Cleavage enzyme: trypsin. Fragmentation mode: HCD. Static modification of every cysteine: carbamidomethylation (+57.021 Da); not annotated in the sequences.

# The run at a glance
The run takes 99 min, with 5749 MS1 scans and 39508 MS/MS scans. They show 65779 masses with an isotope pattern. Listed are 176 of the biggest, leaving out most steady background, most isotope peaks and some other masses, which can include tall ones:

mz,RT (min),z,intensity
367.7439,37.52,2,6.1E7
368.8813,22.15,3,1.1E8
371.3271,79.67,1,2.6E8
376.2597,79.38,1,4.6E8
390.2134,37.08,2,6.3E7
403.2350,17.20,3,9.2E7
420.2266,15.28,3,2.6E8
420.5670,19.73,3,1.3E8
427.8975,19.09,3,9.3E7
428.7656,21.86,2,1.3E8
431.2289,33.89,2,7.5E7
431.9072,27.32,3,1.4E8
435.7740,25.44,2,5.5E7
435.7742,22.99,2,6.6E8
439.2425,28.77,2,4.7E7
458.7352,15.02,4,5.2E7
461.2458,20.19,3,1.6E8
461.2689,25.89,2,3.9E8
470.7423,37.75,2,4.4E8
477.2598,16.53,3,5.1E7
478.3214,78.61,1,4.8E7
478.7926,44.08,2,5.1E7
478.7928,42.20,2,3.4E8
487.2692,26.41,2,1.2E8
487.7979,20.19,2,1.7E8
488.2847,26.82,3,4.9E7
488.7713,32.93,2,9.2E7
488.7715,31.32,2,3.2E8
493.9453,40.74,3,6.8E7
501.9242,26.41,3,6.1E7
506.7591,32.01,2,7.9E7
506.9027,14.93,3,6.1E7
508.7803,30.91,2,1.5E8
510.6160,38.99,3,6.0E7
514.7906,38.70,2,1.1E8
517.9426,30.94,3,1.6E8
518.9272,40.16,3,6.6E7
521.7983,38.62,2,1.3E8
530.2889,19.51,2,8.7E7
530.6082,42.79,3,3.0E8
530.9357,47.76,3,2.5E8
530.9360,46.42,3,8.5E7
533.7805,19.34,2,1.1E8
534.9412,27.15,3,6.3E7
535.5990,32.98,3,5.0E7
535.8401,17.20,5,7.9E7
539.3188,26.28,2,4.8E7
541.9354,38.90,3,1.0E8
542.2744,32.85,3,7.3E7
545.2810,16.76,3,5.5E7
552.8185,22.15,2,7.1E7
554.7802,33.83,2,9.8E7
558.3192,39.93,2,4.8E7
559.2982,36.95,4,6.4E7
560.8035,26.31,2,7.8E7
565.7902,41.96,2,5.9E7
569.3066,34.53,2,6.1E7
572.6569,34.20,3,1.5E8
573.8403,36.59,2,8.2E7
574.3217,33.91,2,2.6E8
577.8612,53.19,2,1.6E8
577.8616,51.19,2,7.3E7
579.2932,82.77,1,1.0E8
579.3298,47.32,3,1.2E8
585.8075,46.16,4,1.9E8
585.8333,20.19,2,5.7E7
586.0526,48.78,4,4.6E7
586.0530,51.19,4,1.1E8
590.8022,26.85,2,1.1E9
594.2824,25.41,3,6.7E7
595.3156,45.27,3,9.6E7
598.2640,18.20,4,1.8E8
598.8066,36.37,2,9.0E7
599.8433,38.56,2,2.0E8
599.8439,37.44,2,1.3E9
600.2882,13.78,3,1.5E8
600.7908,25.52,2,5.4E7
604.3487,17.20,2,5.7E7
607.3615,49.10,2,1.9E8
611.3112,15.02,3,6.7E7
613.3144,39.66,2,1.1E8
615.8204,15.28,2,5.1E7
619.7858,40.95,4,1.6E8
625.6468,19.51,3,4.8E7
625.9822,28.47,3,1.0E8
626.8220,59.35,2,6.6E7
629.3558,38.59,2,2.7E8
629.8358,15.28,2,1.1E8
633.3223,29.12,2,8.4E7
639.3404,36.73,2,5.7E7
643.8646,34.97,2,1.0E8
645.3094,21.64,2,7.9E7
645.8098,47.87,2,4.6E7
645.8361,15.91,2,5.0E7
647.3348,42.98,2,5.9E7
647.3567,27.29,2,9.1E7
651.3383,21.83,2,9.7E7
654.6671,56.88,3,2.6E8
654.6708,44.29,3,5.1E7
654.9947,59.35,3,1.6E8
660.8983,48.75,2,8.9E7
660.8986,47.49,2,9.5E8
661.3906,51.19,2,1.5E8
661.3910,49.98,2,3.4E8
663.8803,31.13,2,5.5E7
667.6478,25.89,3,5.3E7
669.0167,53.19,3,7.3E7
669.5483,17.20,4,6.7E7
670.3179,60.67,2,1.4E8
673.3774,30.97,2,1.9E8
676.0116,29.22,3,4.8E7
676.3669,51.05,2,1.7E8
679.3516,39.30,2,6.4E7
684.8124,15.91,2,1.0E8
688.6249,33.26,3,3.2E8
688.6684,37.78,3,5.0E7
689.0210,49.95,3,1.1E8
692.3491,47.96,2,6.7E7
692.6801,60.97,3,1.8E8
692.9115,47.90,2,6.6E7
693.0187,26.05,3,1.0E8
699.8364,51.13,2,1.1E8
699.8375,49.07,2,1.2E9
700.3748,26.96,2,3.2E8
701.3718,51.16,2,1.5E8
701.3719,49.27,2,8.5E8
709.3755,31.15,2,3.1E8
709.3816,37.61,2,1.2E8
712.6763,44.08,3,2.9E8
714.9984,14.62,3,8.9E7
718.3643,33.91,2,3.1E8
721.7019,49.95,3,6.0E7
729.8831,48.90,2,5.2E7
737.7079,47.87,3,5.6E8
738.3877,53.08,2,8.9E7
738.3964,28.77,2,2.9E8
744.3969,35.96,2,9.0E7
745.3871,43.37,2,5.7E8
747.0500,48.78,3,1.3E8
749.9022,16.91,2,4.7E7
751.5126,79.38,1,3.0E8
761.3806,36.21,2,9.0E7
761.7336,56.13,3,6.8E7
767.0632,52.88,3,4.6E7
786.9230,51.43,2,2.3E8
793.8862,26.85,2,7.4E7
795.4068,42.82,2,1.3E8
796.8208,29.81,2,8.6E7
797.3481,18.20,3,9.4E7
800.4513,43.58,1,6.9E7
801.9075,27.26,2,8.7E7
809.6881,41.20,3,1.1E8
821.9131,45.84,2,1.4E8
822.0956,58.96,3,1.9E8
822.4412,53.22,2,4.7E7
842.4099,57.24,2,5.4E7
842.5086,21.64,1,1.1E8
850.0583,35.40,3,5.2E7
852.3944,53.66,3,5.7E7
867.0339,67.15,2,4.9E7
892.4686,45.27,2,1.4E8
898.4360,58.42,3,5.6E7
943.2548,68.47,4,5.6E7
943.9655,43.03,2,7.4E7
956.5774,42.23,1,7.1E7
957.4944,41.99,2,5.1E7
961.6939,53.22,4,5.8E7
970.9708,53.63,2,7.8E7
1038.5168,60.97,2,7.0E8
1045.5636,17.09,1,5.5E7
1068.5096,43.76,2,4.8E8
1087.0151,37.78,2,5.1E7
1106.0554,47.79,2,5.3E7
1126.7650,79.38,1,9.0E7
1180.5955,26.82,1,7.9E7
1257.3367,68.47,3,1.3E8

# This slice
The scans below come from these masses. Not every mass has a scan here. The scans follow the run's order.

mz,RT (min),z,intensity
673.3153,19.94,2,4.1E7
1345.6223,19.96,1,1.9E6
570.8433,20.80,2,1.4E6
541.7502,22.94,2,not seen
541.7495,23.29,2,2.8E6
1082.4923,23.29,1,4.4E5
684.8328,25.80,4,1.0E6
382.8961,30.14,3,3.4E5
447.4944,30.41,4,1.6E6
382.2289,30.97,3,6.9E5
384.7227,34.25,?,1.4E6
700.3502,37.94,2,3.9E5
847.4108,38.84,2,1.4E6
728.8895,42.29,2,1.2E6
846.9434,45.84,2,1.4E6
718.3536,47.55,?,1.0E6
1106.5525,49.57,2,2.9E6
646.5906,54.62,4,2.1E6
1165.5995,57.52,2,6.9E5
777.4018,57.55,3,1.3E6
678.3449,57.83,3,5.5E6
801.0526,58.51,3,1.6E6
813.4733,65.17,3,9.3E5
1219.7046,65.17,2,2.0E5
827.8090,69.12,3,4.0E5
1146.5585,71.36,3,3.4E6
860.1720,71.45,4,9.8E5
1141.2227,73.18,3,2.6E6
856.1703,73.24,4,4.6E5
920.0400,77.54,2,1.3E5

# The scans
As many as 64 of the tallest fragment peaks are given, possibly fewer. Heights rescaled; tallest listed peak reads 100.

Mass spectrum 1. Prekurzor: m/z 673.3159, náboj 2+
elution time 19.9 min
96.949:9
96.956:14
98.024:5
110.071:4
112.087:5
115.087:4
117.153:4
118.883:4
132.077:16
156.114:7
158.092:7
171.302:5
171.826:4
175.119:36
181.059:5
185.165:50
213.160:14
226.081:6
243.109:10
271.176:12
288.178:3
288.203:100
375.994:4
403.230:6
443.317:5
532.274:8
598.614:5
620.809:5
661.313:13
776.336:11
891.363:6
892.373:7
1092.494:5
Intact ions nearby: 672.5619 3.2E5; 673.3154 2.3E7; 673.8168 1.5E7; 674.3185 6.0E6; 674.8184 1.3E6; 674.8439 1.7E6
Explained peaks: 175.12 -> y(1); 288.20 -> y(2); 403.23 -> y(3); 532.27 -> y(4); 661.31 -> y(5); 776.34 -> y(6); 891.36 -> y(7); 213.16 -> b(2); 158.09 -> y(1)-NH3; 271.18 -> y(2)-NH3; 185.17 -> a(2); 243.11 -> int NQ; 112.09 -> Imm-R-NH3
Proposed peptide: LVNQDDEEDLR
Posterior probability: 0.99
Also possible: none in contention

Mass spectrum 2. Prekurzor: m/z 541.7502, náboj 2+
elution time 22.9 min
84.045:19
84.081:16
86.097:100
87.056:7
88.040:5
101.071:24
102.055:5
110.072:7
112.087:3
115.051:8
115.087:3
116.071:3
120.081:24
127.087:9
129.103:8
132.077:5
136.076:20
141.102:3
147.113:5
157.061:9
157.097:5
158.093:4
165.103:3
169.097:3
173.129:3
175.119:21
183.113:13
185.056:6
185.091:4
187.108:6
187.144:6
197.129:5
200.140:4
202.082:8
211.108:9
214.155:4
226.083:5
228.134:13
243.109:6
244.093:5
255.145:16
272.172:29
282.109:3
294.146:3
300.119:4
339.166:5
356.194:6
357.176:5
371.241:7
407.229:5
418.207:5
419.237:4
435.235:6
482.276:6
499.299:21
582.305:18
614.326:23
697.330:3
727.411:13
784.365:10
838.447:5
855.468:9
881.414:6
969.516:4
Explained peaks: 175.12 -> y(1); 435.24 -> y(3); 582.31 -> y(4); 697.33 -> y(5); 784.37 -> y(6); 881.41 -> y(7); 202.08 -> b(2); 158.09 -> y(1)-NH3; 418.21 -> y(3)-NH3; 185.06 -> b(2)-NH3; 282.11 -> b(3)-NH3; 300.12 -> int PSD; 87.06 -> Imm-N; 88.04 -> Imm-D; 112.09 -> Imm-R-NH3; 120.08 -> Imm-F; 136.08 -> Imm-Y
Proposed peptide: SNPSDFPYR
Posterior probability: 0.98
Also possible: none in contention
Apparently also in the isolation window: LNQLDQVPR/2 at m/z 541.80, with 228.13 -> b(2); 272.17 -> y(2); 356.19 -> b(3); 371.24 -> y(3); 499.30 -> y(4); 614.33 -> y(5); 727.41 -> y(6); 855.47 -> y(7); 969.52 -> y(8)

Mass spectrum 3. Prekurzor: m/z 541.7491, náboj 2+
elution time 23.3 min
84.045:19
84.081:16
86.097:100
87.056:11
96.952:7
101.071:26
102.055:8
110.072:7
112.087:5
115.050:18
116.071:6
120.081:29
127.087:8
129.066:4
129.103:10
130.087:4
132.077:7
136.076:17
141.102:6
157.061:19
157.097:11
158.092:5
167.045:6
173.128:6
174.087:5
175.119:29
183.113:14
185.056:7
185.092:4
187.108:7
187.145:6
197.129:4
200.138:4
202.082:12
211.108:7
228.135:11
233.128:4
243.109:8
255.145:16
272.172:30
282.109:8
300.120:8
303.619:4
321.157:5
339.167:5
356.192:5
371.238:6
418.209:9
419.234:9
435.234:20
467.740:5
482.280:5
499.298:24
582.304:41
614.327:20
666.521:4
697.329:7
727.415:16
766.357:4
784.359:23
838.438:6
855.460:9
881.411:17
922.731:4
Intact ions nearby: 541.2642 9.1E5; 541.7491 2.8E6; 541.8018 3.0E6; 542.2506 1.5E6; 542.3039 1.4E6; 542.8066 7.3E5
Same precursor as scan 2 and at about the same time. Recurring here: scan 2's b(2), y(1), y(3), y(4), y(5), y(6) and y(7).
Explained peaks: 175.12 -> y(1); 435.23 -> y(3); 582.30 -> y(4); 697.33 -> y(5); 784.36 -> y(6); 881.41 -> y(7); 202.08 -> b(2); 158.09 -> y(1)-NH3; 321.16 -> y(2)-NH3; 418.21 -> y(3)-NH3; 766.36 -> y(6)-H2O; 185.06 -> b(2)-NH3; 282.11 -> b(3)-NH3; 174.09 -> a(2); 300.12 -> int PSD; 87.06 -> Imm-N; 112.09 -> Imm-R-NH3; 120.08 -> Imm-F; 136.08 -> Imm-Y
Proposed peptide: SNPSDFPYR
Posterior probability: 0.99
Also possible: none in contention
Apparently also in the isolation window: LNQLDQVPR/2 at m/z 541.80, with 228.14 -> b(2); 272.17 -> y(2); 356.19 -> b(3); 371.24 -> y(3); 499.30 -> y(4); 614.33 -> y(5)

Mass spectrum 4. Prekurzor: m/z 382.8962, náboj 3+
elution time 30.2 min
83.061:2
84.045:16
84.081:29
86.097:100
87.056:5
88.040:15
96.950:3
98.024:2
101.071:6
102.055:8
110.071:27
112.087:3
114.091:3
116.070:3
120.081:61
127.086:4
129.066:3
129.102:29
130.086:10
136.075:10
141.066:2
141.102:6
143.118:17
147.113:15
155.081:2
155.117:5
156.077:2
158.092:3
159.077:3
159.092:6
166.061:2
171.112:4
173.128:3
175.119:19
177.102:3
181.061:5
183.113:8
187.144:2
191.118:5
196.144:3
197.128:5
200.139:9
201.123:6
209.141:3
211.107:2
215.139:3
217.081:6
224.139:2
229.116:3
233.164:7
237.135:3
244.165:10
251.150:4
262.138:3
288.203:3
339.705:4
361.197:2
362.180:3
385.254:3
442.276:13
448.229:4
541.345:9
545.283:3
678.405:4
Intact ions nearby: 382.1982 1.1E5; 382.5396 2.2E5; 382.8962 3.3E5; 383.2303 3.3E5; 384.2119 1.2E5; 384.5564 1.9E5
Explained peaks: 175.12 -> y(1); 288.20 -> y(2); 385.25 -> y(3); 442.28 -> y(4); 541.35 -> y(5); 678.41 -> y(6); 339.71 -> y(6) 2+; 158.09 -> y(1)-NH3; 211.11 -> b(2)-NH3; 87.06 -> a(1); 200.14 -> a(2); 84.05 -> Imm-Q-NH3; 86.10 -> Imm-L/I; 101.07 -> Imm-Q; 110.07 -> Imm-H; 112.09 -> Imm-R-NH3
Proposed peptide: NIQIHVGPLR
Posterior probability: 0.99
Also possible: none in contention

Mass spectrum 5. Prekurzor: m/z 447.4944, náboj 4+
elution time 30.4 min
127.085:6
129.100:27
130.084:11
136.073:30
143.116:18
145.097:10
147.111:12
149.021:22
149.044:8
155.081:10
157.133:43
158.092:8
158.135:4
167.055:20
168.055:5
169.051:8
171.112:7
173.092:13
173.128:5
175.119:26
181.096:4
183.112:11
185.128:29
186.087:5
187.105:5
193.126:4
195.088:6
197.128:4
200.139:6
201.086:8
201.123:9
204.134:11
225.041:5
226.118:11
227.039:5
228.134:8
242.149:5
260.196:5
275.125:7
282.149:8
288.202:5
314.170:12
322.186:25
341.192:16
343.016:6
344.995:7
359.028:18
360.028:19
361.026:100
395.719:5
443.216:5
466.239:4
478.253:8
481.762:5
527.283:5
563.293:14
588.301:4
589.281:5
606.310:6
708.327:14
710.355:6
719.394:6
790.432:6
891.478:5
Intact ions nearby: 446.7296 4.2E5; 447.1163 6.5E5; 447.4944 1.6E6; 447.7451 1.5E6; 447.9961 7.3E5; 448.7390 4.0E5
Explained peaks: 147.11 -> y(1); 204.13 -> y(2); 341.19 -> y(3); 478.25 -> y(4); 606.31 -> y(5); 719.39 -> y(6); 790.43 -> y(7); 395.72 -> y(7) 2+; 891.48 -> y(8); 481.76 -> y(9) 2+; 185.13 -> b(2); 314.17 -> b(3); 527.28 -> b(5); 130.08 -> y(1)-NH3; 187.11 -> y(2)-NH3; 589.28 -> y(5)-NH3; 157.13 -> a(2); 186.09 -> int AGG; 228.13 -> int GGI; 242.15 -> int GIA; 158.14 -> a(2) M+1
Proposed peptide: LAEVNAGGIATAIQHHGK
Posterior probability: 0.99
Also possible: none in contention

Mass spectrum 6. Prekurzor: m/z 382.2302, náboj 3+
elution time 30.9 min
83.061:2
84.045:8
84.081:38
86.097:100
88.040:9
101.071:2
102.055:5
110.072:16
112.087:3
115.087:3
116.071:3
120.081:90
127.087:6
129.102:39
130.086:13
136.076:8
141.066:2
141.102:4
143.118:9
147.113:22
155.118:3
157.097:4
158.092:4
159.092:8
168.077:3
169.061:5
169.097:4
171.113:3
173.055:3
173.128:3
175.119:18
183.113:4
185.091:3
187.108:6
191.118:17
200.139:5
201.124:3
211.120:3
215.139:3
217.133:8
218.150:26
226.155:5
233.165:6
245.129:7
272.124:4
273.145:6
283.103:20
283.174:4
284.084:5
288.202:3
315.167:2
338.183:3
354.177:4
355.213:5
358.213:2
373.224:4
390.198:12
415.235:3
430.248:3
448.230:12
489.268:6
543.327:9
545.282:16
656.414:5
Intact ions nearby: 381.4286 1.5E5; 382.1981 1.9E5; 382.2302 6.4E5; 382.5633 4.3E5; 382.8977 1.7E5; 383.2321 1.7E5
Explained peaks: 147.11 -> y(1); 218.15 -> y(2); 390.20 -> y(4); 489.27 -> y(5); 226.16 -> b(2); 373.22 -> b(3); 543.33 -> b(5); 656.41 -> b(6); 129.10 -> y(1)-H2O; 130.09 -> y(1)-NH3; 200.14 -> y(2)-H2O; 201.12 -> y(2)-NH3; 315.17 -> y(3)-H2O; 355.21 -> b(3)-H2O; 143.12 -> int LG-CO; 157.10 -> int VG; 171.11 -> int LG; 173.06 -> int GD; 217.13 -> int PF-CO; 245.13 -> int PF; 272.12 -> int VGD; 358.21 -> int PFL; 415.24 -> int PFLG; 84.08 -> Imm-K-NH3; 86.10 -> Imm-L/I; 88.04 -> Imm-D; 120.08 -> Imm-F
Proposed peptide: KPFLGLVGDAK
Posterior probability: 0.99
Also possible: none in contention

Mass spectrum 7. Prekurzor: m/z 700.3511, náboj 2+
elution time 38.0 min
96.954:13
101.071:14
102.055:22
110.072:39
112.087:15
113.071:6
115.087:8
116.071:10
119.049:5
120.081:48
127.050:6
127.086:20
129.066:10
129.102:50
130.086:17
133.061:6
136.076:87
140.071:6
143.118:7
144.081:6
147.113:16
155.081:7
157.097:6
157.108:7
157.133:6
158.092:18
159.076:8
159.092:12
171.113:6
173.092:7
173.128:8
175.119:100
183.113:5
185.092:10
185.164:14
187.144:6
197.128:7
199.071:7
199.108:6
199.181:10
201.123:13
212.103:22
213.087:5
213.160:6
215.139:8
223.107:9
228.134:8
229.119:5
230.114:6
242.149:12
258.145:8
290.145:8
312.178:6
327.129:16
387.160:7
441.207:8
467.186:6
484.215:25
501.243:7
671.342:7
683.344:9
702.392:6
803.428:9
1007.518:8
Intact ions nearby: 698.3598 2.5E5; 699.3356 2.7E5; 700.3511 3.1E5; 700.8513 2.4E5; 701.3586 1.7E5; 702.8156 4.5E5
Explained peaks: 175.12 -> y(1); 702.39 -> y(7); 803.43 -> y(8); 1007.52 -> y(10); 129.07 -> b(2); 157.11 -> y(1)-H2O; 158.09 -> y(1)-NH3; 101.07 -> a(2); 258.15 -> int SGL; 112.09 -> Imm-R-NH3; 120.08 -> Imm-F; 136.08 -> Imm-Y
Proposed peptide: AGYTGFTSGLVNGR
Posterior probability: 0.35
Also possible: TPTCATHKGRDR, probability 0.05
Different peptides fit this precursor.

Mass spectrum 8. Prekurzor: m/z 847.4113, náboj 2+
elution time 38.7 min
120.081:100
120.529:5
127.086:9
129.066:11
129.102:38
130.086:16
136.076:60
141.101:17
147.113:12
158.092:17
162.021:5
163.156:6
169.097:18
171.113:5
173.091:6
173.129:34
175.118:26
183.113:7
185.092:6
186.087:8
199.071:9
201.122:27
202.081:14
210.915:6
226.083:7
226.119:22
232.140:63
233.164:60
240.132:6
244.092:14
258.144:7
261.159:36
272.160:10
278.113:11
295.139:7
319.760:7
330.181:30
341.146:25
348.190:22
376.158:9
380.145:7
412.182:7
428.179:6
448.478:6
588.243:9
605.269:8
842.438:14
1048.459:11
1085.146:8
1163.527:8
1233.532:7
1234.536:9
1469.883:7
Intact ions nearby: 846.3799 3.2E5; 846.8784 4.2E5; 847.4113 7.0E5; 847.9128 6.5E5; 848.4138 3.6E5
Explained peaks: 175.12 -> y(1); 232.14 -> y(2); 605.27 -> y(6); 1048.46 -> y(10); 1233.53 -> y(12); 261.16 -> b(2); 348.19 -> b(3); 158.09 -> y(1)-NH3; 588.24 -> y(6)-NH3; 330.18 -> b(3)-H2O; 233.16 -> a(2); 173.13 -> int IS-CO; 183.11 -> int IS-H2O; 186.09 -> int AN; 201.12 -> int IS; 202.08 -> int NS; 226.08 -> int NE-H2O; 244.09 -> int NE; 272.16 -> int SIA; 120.08 -> Imm-F; 1234.54 -> y(12) M+1
Proposed peptide: FISIANSINENSGDGR
Posterior probability: 0.90
Also possible: none in contention

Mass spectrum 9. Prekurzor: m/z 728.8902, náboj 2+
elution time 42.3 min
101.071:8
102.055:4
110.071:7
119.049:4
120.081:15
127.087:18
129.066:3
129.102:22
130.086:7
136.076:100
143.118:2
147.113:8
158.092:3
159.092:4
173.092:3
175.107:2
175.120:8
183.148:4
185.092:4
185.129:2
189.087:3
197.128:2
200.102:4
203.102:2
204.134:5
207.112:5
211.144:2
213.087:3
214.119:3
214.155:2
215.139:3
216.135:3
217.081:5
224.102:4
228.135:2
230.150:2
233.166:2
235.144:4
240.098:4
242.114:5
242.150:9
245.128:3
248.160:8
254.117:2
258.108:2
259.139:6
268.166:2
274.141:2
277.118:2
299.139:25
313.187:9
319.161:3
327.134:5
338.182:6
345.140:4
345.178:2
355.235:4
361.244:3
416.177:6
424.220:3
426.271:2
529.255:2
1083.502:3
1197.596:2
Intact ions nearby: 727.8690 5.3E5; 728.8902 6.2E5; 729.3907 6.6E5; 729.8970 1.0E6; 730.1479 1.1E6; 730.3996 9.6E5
Explained peaks: 147.11 -> y(1); 248.16 -> y(2); 361.24 -> y(3); 327.13 -> b(2); 129.10 -> y(1)-H2O; 130.09 -> y(1)-NH3; 230.15 -> y(2)-H2O; 299.14 -> a(2); 313.19 -> int QAI; 345.14 -> int SEQ; 355.24 -> int IQI; 416.18 -> int SEQA; 426.27 -> int AIQI; 101.07 -> Imm-Q; 102.06 -> Imm-E; 136.08 -> Imm-Y
Proposed peptide: YYSEQAIQIITK
Posterior probability: 0.90
Also possible: none in contention

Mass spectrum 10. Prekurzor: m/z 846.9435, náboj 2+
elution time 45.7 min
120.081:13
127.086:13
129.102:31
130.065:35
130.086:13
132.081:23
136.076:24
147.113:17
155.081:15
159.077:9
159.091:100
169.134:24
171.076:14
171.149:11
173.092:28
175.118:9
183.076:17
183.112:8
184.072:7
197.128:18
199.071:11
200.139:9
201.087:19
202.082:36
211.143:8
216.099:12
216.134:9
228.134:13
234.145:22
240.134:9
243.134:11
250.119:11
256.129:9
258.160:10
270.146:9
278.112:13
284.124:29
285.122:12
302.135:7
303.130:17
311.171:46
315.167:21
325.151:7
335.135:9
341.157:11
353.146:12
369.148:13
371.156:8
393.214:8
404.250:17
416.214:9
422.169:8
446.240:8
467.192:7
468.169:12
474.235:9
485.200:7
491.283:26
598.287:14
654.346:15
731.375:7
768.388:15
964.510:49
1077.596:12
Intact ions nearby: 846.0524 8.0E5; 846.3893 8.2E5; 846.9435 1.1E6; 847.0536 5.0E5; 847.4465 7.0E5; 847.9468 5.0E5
Explained peaks: 147.11 -> y(1); 234.15 -> y(2); 404.25 -> y(4); 491.28 -> y(5); 654.35 -> y(6); 768.39 -> y(7); 964.51 -> y(9); 1077.60 -> y(10); 201.09 -> b(2); 302.14 -> b(3); 129.10 -> y(1)-H2O; 130.09 -> y(1)-NH3; 216.13 -> y(2)-H2O; 183.08 -> b(2)-H2O; 284.12 -> b(3)-H2O; 371.16 -> b(4)-H2O; 485.20 -> b(5)-H2O; 598.29 -> b(6)-H2O; 173.09 -> a(2); 303.13 -> int TSN; 311.17 -> int PVN; 315.17 -> int SNL; 416.21 -> int TSNL; 422.17 -> int NYSG; 474.24 -> int PVNY; 136.08 -> Imm-Y
Proposed peptide: EATSNLLPVNYSGLSK
Posterior probability: 0.99
Also possible: none in contention

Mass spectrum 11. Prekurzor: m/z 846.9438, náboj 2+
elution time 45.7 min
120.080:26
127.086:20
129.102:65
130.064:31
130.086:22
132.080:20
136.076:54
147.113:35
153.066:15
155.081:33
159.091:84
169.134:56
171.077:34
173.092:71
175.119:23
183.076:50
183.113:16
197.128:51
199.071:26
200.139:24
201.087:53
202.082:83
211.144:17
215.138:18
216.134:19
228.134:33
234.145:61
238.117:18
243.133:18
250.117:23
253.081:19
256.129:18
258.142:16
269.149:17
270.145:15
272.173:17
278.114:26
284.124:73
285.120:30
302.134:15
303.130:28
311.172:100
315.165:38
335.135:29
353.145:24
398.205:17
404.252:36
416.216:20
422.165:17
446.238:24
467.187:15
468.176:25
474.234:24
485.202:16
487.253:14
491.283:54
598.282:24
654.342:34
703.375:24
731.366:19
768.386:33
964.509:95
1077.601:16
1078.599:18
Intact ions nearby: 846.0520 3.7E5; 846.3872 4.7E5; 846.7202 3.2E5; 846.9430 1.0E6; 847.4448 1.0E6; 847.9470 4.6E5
The same precursor as scan 10 and at about the same time. Recurring here: that scan's y(1), y(2), y(4), y(5), y(6), y(7), y(9) and y(10).
Explained peaks: 147.11 -> y(1); 234.15 -> y(2); 404.25 -> y(4); 491.28 -> y(5); 654.34 -> y(6); 768.39 -> y(7); 964.51 -> y(9); 1077.60 -> y(10); 201.09 -> b(2); 302.13 -> b(3); 129.10 -> y(1)-H2O; 130.09 -> y(1)-NH3; 216.13 -> y(2)-H2O; 183.08 -> b(2)-H2O; 284.12 -> b(3)-H2O; 485.20 -> b(5)-H2O; 598.28 -> b(6)-H2O; 173.09 -> a(2); 285.12 -> int TSN-H2O; 303.13 -> int TSN; 311.17 -> int PVN; 315.17 -> int SNL; 416.22 -> int TSNL; 422.17 -> int NYSG; 474.23 -> int PVNY; 136.08 -> Imm-Y; 1078.60 -> y(10) M+1
Proposed peptide: EATSNLLPVNYSGLSK
Posterior probability: 0.99
Also possible: none in contention

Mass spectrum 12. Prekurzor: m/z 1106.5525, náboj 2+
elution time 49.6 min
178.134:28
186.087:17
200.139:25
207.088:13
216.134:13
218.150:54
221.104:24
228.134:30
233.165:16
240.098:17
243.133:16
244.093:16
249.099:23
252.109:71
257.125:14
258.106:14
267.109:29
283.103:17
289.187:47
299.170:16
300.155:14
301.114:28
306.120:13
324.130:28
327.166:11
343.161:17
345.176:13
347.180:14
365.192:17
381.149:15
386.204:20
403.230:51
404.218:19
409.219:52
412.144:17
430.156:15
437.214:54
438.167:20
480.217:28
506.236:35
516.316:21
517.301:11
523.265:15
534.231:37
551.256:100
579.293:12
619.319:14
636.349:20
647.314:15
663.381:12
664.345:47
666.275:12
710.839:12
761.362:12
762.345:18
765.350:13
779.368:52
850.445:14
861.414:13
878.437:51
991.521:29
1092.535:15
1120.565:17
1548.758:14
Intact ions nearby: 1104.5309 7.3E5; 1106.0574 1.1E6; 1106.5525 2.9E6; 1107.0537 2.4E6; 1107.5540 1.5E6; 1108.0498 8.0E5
Explained peaks: nothing assigned
Proposed peptide: unknown
Several fragments fit a peptide of similar m/z: LGEHNIDVLEGNEQFINAAK/2 at m/z 1106.05, with 218.15 -> y(2); 289.19 -> y(3); 300.16 -> b(3); 403.23 -> y(4); 437.21 -> b(4); 516.32 -> y(5); 551.26 -> b(5); 663.38 -> y(6); 664.35 -> b(6); 779.37 -> b(7); 878.44 -> b(8); 991.52 -> b(9); 1120.57 -> b(10)

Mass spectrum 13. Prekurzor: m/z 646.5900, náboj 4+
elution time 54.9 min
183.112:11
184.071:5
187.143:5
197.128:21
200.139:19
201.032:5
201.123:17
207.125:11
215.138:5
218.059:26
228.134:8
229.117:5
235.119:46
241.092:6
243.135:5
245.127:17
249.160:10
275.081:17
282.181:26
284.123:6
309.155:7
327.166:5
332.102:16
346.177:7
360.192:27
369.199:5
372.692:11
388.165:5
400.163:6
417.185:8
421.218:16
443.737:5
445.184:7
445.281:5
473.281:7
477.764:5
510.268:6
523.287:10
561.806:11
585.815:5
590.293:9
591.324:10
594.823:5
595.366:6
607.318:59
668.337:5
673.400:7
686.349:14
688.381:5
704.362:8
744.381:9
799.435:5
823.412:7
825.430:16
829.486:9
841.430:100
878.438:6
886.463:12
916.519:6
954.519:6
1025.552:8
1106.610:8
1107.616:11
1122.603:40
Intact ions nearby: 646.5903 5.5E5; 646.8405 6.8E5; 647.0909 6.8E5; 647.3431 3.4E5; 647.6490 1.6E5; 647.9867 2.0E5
Explained peaks: 510.27 -> y(4); 607.32 -> y(5); 744.38 -> y(6); 372.69 -> y(6) 2+; 841.43 -> y(7); 421.22 -> y(7) 2+; 954.52 -> y(8); 477.76 -> y(8) 2+; 1025.55 -> y(9); 1122.60 -> y(10); 561.81 -> y(10) 2+; 704.36 -> b(6); 245.13 -> y(2)-NH3; 590.29 -> y(5)-NH3; 823.41 -> y(7)-H2O; 327.17 -> b(3)-H2O; 523.29 -> b(5)-H2O; 686.35 -> b(6)-H2O; 799.44 -> b(7)-H2O; 886.46 -> b(8)-H2O; 443.74 -> b(8)-H2O 2+; 183.11 -> int IS-H2O; 197.13 -> int PV; 200.14 -> int NL-CO; 201.12 -> int IS; 207.13 -> int PH-CO; 218.06 -> int GC; 228.13 -> int NL; 235.12 -> int PH; 275.08 -> int CN; 282.18 -> int LPA; 332.10 -> int GCN; 346.18 -> int PTF; 360.19 -> int PVY; 388.17 -> int CNL; 445.18 -> int IGCN
Proposed peptide: ESKPVYISIGCNLPAIPHPTFSR
Posterior probability: 0.90
Also possible: none in contention

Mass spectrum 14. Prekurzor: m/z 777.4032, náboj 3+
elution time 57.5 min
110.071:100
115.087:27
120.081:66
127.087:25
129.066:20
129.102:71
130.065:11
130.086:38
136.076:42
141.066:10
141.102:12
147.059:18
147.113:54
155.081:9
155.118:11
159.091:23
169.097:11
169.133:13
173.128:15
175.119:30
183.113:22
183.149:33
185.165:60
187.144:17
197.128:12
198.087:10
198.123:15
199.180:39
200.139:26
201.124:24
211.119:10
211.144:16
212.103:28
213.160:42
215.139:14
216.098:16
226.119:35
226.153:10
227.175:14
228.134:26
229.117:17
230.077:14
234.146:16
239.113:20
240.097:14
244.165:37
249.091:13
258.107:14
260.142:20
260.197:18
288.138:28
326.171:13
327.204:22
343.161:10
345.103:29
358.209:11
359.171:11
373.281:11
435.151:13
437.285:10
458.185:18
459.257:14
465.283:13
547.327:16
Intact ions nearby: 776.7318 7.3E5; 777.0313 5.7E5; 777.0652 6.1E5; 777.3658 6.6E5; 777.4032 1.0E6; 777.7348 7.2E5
Explained peaks: 147.11 -> y(1); 244.17 -> y(2); 358.21 -> y(3); 459.26 -> y(4); 249.09 -> b(2); 435.15 -> b(4); 129.10 -> y(1)-H2O; 130.09 -> y(1)-NH3; 226.15 -> y(2)-H2O; 327.20 -> y(6)-H2O 2+
Proposed peptide: M(ox)TGEIGTNVQIVGDDLLVTNPK
Posterior probability: 0.90
Also possible: none in contention

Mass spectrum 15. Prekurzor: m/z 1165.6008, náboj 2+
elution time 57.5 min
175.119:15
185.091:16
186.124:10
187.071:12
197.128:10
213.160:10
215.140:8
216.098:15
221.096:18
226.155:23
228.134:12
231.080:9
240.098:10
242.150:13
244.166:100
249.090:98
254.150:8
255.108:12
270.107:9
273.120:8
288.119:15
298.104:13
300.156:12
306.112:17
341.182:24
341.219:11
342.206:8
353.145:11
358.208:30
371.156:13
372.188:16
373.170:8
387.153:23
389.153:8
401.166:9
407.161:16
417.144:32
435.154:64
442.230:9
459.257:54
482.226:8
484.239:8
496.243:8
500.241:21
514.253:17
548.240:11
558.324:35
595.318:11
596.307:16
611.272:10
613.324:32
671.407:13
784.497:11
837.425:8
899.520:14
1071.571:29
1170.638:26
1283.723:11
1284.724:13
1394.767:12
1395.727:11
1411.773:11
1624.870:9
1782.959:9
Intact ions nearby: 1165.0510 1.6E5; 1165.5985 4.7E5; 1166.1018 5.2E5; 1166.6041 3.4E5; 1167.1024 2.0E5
Same neutral mass as scan 14, at another charge and at about the same time. The peaks in common include scan 14's b(2), b(4), y(2), y(3) and y(4).
Explained peaks: 244.17 -> y(2); 358.21 -> y(3); 459.26 -> y(4); 558.32 -> y(5); 671.41 -> y(6); 784.50 -> y(7); 899.52 -> y(8); 1071.57 -> y(10); 1170.64 -> y(11); 1283.72 -> y(12); 1411.77 -> y(13); 1782.96 -> y(17); 249.09 -> b(2); 306.11 -> b(3); 435.15 -> b(4); 548.24 -> b(5); 226.16 -> y(2)-H2O; 341.18 -> y(3)-NH3; 442.23 -> y(4)-NH3; 185.09 -> b(2)-CH4SO; 231.08 -> b(2)-H2O; 371.16 -> b(4)-CH4SO; 417.14 -> b(4)-H2O; 484.24 -> b(5)-CH4SO; 221.10 -> a(2); 407.16 -> a(4); 187.07 -> int GE; 213.16 -> int IV; 216.10 -> int TN; 228.13 -> int VQ; 242.15 -> int QI; 255.11 -> int GTN-H2O; 270.11 -> int TGE-H2O; 273.12 -> int GTN; 288.12 -> int TGE; 300.16 -> int GEI; 341.22 -> int VQI; 372.19 -> int GTNV; 387.15 -> int VGDD; 401.17 -> int GDDL; 1284.72 -> y(12) M+1
Proposed peptide: M(ox)TGEIGTNVQIVGDDLLVTNPK
Posterior probability: 0.99
Also possible: none in contention

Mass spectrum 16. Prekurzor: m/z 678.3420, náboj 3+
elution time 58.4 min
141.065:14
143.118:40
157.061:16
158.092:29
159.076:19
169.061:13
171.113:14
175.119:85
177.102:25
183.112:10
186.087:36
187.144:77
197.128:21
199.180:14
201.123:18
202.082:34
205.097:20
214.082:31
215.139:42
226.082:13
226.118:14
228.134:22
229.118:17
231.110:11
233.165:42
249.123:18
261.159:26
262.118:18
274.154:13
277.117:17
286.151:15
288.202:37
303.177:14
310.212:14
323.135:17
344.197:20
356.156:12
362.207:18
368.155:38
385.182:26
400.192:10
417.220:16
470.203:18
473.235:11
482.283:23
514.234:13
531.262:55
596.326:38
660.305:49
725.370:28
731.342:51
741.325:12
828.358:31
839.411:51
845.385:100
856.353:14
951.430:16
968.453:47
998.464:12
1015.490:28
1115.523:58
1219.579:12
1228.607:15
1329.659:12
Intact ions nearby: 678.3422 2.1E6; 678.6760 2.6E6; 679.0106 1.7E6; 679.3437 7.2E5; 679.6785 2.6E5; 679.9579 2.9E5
Explained peaks: 175.12 -> y(1); 303.18 -> y(2); 417.22 -> y(3); 531.26 -> y(4); 660.31 -> y(5); 731.34 -> y(6); 845.39 -> y(7); 1015.49 -> y(9); 1219.58 -> y(11); 159.08 -> b(2); 473.24 -> b(5); 158.09 -> y(1)-NH3; 286.15 -> y(2)-NH3; 400.19 -> y(3)-NH3; 514.23 -> y(4)-NH3; 828.36 -> y(7)-NH3; 998.46 -> y(9)-NH3; 141.07 -> b(2)-H2O; 262.12 -> int GFG
Proposed peptide: ASSNLDLLGFGINAENNQR
Posterior probability: 0.99
Also possible: none in contention

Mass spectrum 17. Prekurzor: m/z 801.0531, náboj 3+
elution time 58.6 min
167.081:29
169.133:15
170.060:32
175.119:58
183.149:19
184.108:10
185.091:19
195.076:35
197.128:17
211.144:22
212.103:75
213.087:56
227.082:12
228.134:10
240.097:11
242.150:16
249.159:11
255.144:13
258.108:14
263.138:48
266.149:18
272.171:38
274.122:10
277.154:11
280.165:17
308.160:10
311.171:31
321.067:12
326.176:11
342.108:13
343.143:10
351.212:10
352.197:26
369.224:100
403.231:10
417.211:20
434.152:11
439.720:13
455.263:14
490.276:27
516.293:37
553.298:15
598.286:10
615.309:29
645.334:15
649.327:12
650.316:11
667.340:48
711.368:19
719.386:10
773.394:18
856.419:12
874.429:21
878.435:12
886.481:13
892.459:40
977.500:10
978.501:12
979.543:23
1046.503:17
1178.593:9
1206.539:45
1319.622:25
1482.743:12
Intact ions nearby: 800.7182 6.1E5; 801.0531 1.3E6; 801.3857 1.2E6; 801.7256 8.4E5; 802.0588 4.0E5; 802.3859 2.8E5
Explained peaks: 175.12 -> y(1); 272.17 -> y(2); 979.54 -> y(7); 490.28 -> y(7) 2+; 892.46 -> y(15) 2+; 255.14 -> y(2)-NH3; 1178.59 -> y(9)-NH3
Proposed peptide: WGDSGNPSYGALTDYQFLRPR at M+1
Posterior probability: 0.60
Also possible: none in contention

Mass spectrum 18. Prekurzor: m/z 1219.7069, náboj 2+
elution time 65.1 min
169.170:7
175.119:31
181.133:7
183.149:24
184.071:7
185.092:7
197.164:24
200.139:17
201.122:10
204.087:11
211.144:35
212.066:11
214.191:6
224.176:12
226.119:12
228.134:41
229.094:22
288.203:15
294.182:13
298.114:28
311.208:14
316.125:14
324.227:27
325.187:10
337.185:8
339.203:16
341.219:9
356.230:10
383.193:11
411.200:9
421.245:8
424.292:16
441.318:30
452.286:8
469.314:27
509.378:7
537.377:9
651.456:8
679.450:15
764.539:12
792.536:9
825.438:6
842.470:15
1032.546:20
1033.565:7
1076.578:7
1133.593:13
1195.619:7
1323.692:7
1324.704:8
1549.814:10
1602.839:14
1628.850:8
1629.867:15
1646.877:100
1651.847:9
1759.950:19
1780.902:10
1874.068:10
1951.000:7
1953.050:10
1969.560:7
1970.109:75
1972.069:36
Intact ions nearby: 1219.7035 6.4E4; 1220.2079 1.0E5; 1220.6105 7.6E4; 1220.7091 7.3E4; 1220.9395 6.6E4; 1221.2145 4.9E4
Explained peaks: 175.12 -> y(1); 288.20 -> y(2); 842.47 -> y(7); 1076.58 -> y(9); 1133.59 -> y(10); 1549.81 -> y(14); 1646.88 -> y(15); 1759.95 -> y(16); 1970.11 -> y(18); 356.23 -> b(3); 469.31 -> b(4); 679.45 -> b(6); 792.54 -> b(7); 224.18 -> b(2)-H2O; 339.20 -> b(3)-NH3; 452.29 -> b(4)-NH3; 214.19 -> a(2); 441.32 -> a(4); 651.46 -> a(6); 764.54 -> a(7); 183.15 -> int LP-CO; 200.14 -> int LN-CO; 201.12 -> int TV; 211.14 -> int LP; 226.12 -> int PQ; 228.13 -> int LN; 324.23 -> int LPI; 325.19 -> int NLP; 341.22 -> int LNL
Proposed peptide: KLNLPILPTTTIGSFPQTVELR
Posterior probability: 0.90
Also possible: none in contention

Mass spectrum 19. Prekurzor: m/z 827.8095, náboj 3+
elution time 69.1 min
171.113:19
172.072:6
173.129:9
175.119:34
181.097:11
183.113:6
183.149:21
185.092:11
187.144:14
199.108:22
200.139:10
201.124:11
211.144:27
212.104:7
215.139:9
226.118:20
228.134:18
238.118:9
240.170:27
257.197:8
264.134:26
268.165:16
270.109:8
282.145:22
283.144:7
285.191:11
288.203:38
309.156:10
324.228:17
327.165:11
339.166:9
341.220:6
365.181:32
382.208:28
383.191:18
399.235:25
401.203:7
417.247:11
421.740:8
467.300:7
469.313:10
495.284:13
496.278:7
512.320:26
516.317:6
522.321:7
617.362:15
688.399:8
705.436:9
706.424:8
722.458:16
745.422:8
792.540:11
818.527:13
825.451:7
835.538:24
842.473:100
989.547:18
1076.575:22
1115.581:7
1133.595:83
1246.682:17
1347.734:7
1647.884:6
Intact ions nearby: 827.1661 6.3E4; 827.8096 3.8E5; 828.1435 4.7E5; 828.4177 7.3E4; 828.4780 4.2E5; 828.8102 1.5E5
Compared with scan 18, this peptide measures about 43.01 Da heavier. Recurring here: that scan's y(1), y(2), y(7), y(9) and y(10). Moved by the same mass: that scan's b(3) to 399.24, b(4) to 512.32, b(6) to 722.46, b(7) to 835.54.
Explained peaks: 175.12 -> y(1); 288.20 -> y(2); 417.25 -> y(3); 516.32 -> y(4); 617.36 -> y(5); 745.42 -> y(6); 842.47 -> y(7); 421.74 -> y(7) 2+; 989.55 -> y(8); 1076.58 -> y(9); 1133.60 -> y(10); 1246.68 -> y(11); 1347.73 -> y(12); 285.19 -> b(2); 399.24 -> b(3); 512.32 -> b(4); 722.46 -> b(6); 835.54 -> b(7); 825.45 -> y(7)-NH3; 1115.58 -> y(10)-H2O; 268.17 -> b(2)-NH3; 382.21 -> b(3)-NH3; 705.44 -> b(6)-NH3; 257.20 -> a(2); 171.11 -> int IG; 173.13 -> int TV-CO; 181.10 -> int PT-H2O; 183.11 -> int TV-H2O; 183.15 -> int LP-CO; 187.14 -> int TI-CO; 199.11 -> int PT; 200.14 -> int LN-CO; 201.12 -> int TV; 211.14 -> int LP; 215.14 -> int TI; 226.12 -> int PQ; 228.13 -> int LN; 309.16 -> int PQT-H2O; 324.23 -> int LPI; 327.17 -> int PQT; 341.22 -> int LNL; 401.20 -> int PTTT
Proposed peptide: K(carb)LNLPILPTTTIGSFPQTVELR
Posterior probability: 0.55
Also possible: (carb)-KLNLPILPTTTIGSFPQTVELR, probability 0.35
Localization is not certain.

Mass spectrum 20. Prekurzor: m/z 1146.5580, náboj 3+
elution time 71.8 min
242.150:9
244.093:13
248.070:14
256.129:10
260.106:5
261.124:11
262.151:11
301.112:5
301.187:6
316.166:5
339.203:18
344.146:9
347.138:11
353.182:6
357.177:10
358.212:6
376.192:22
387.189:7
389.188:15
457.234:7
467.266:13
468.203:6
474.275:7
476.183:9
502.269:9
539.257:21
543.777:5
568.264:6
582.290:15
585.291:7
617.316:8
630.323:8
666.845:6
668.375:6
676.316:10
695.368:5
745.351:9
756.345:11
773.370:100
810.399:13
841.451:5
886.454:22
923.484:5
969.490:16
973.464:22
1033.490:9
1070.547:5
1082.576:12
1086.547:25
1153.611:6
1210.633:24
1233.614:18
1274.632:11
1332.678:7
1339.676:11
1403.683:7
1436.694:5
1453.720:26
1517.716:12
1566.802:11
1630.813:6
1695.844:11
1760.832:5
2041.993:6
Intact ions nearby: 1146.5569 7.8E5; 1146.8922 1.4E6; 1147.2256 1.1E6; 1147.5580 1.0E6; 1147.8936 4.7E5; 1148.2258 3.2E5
Explained peaks: 262.15 -> y(2); 376.19 -> y(3); 539.26 -> y(4); 676.32 -> y(5); 773.37 -> y(6); 387.19 -> y(6) 2+; 886.45 -> y(7); 1033.49 -> y(8); 1274.63 -> y(11); 1403.68 -> y(12); 1517.72 -> y(13); 1630.81 -> y(14); 261.12 -> b(2); 502.27 -> b(4); 630.32 -> b(5); 745.35 -> b(6); 973.46 -> b(8); 1086.55 -> b(9); 1233.61 -> b(10); 1332.68 -> b(11); 756.35 -> y(6)-NH3; 969.49 -> y(8)-CH4SO; 1082.58 -> y(9)-CH4SO; 1153.61 -> y(10)-CH4SO; 1210.63 -> y(11)-CH4SO; 1339.68 -> y(12)-CH4SO; 1453.72 -> y(13)-CH4SO; 1566.80 -> y(14)-CH4SO; 1695.84 -> y(15)-CH4SO; 474.28 -> a(4); 242.15 -> int QL; 244.09 -> int QD; 248.07 -> int SC; 260.11 -> int CV; 301.11 -> int NEG; 339.20 -> int PQL; 344.15 -> int DLD; 347.14 -> int VSC; 357.18 -> int LQD; 389.19 -> int GALM(ox); 476.18 -> int SCVE; 582.29 -> int PQLQD; 695.37 -> int PQLQDL
Proposed peptide: YPQLQDLDLFVSCVEINEGALM(ox)LPHYNSR
Posterior probability: 0.95
Also possible: none in contention

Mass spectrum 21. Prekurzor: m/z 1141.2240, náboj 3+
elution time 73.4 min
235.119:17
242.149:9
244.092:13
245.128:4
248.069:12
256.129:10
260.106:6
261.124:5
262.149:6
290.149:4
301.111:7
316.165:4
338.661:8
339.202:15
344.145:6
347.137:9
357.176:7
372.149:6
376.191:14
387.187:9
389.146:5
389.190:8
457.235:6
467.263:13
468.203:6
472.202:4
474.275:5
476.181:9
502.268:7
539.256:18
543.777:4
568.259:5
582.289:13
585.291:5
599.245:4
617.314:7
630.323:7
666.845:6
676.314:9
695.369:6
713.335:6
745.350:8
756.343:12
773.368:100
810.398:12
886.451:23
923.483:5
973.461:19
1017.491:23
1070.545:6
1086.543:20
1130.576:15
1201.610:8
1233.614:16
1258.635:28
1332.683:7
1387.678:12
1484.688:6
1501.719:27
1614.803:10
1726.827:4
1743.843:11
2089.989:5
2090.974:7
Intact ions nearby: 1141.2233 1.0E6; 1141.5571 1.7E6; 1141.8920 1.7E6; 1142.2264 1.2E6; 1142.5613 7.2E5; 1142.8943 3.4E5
Relative to scan 20, this peptide measures about 16.00 Da lighter. Shared peaks include that scan's b(11), y(2), y(3), y(4), y(5), y(6), y(6) 2+ and y(7). Shifted by that mass: that scan's y(8) to 1017.49, y(11) to 1258.64, y(12) to 1387.68, y(13) to 1501.72, y(14) to 1614.80.
Explained peaks: 262.15 -> y(2); 376.19 -> y(3); 539.26 -> y(4); 676.31 -> y(5); 338.66 -> y(5) 2+; 773.37 -> y(6); 387.19 -> y(6) 2+; 886.45 -> y(7); 1017.49 -> y(8); 1130.58 -> y(9); 1201.61 -> y(10); 1258.64 -> y(11); 1387.68 -> y(12); 1501.72 -> y(13); 1614.80 -> y(14); 1743.84 -> y(15); 2089.99 -> y(18); 261.12 -> b(2); 502.27 -> b(4); 630.32 -> b(5); 745.35 -> b(6); 973.46 -> b(8); 1086.54 -> b(9); 1233.61 -> b(10); 1332.68 -> b(11); 756.34 -> y(6)-NH3; 1484.69 -> y(13)-NH3; 1726.83 -> y(15)-NH3; 235.12 -> int PH; 242.15 -> int QL; 244.09 -> int QD; 248.07 -> int SC; 260.11 -> int CV; 339.20 -> int PQL; 344.15 -> int DLD; 347.14 -> int VSC; 357.18 -> int LQD; 372.15 -> int NEGA; 389.15 -> int CVE; 467.26 -> int PQLQ; 472.20 -> int QDLD; 476.18 -> int SCVE; 582.29 -> int PQLQD; 695.37 -> int PQLQDL
Proposed peptide: YPQLQDLDLFVSCVEINEGALMLPHYNSR
Posterior probability: 0.98
Also possible: none in contention

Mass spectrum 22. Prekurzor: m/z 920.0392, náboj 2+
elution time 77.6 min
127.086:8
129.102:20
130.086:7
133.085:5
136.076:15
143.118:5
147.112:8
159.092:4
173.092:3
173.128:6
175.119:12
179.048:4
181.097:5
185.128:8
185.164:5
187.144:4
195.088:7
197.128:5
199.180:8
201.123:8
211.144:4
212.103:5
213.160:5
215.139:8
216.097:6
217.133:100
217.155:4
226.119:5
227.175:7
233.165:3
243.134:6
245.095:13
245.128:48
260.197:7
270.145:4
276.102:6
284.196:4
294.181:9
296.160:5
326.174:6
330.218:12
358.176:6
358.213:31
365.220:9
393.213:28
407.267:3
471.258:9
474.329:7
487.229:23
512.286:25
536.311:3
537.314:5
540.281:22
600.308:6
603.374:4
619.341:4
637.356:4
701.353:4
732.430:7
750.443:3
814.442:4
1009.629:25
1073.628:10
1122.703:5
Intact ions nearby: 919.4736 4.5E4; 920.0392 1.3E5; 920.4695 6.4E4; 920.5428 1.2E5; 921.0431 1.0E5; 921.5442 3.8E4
Explained peaks: 147.11 -> y(1); 260.20 -> y(2); 474.33 -> y(4); 603.37 -> y(5); 1073.63 -> y(9); 537.31 -> y(9) 2+; 296.16 -> b(3); 393.21 -> b(4); 540.28 -> b(5); 129.10 -> y(1)-H2O; 130.09 -> y(1)-NH3; 1009.63 -> y(9)-CH4SO; 365.22 -> a(4); 512.29 -> a(5)
Proposed peptide: (pyro)-QALPFLIPM(ox)LLETLLK
Posterior probability: 0.99
Also possible: none in contention

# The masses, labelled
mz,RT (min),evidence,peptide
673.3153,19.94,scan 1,LVNQDDEEDLR
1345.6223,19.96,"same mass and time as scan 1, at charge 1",LVNQDDEEDLR
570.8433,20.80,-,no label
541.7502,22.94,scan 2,SNPSDFPYR
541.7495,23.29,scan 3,SNPSDFPYR
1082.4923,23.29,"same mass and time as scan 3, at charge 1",SNPSDFPYR
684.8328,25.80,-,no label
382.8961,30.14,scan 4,NIQIHVGPLR
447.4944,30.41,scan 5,LAEVNAGGIATAIQHHGK
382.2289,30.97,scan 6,KPFLGLVGDAK
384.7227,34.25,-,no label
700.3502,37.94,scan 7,AGYTGFTSGLVNGR (only a guess)
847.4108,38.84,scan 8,FISIANSINENSGDGR
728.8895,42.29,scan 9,YYSEQAIQIITK
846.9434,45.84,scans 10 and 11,EATSNLLPVNYSGLSK
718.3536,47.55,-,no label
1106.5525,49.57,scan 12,no label
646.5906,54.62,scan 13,ESKPVYISIGCNLPAIPHPTFSR
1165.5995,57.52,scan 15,M(ox)TGEIGTNVQIVGDDLLVTNPK
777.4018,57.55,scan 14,M(ox)TGEIGTNVQIVGDDLLVTNPK
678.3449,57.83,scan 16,ASSNLDLLGFGINAENNQR
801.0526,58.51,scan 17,WGDSGNPSYGALTDYQFLRPR at M+1 (uncertain)
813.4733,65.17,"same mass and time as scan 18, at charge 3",KLNLPILPTTTIGSFPQTVELR
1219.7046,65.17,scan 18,KLNLPILPTTTIGSFPQTVELR
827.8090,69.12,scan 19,K(carb)LNLPILPTTTIGSFPQTVELR (site uncertain)
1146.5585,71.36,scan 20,YPQLQDLDLFVSCVEINEGALM(ox)LPHYNSR
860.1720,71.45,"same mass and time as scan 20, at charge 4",YPQLQDLDLFVSCVEINEGALM(ox)LPHYNSR
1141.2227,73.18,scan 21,YPQLQDLDLFVSCVEINEGALMLPHYNSR
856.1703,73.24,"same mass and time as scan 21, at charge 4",YPQLQDLDLFVSCVEINEGALMLPHYNSR
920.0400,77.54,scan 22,(pyro)-QALPFLIPM(ox)LLETLLK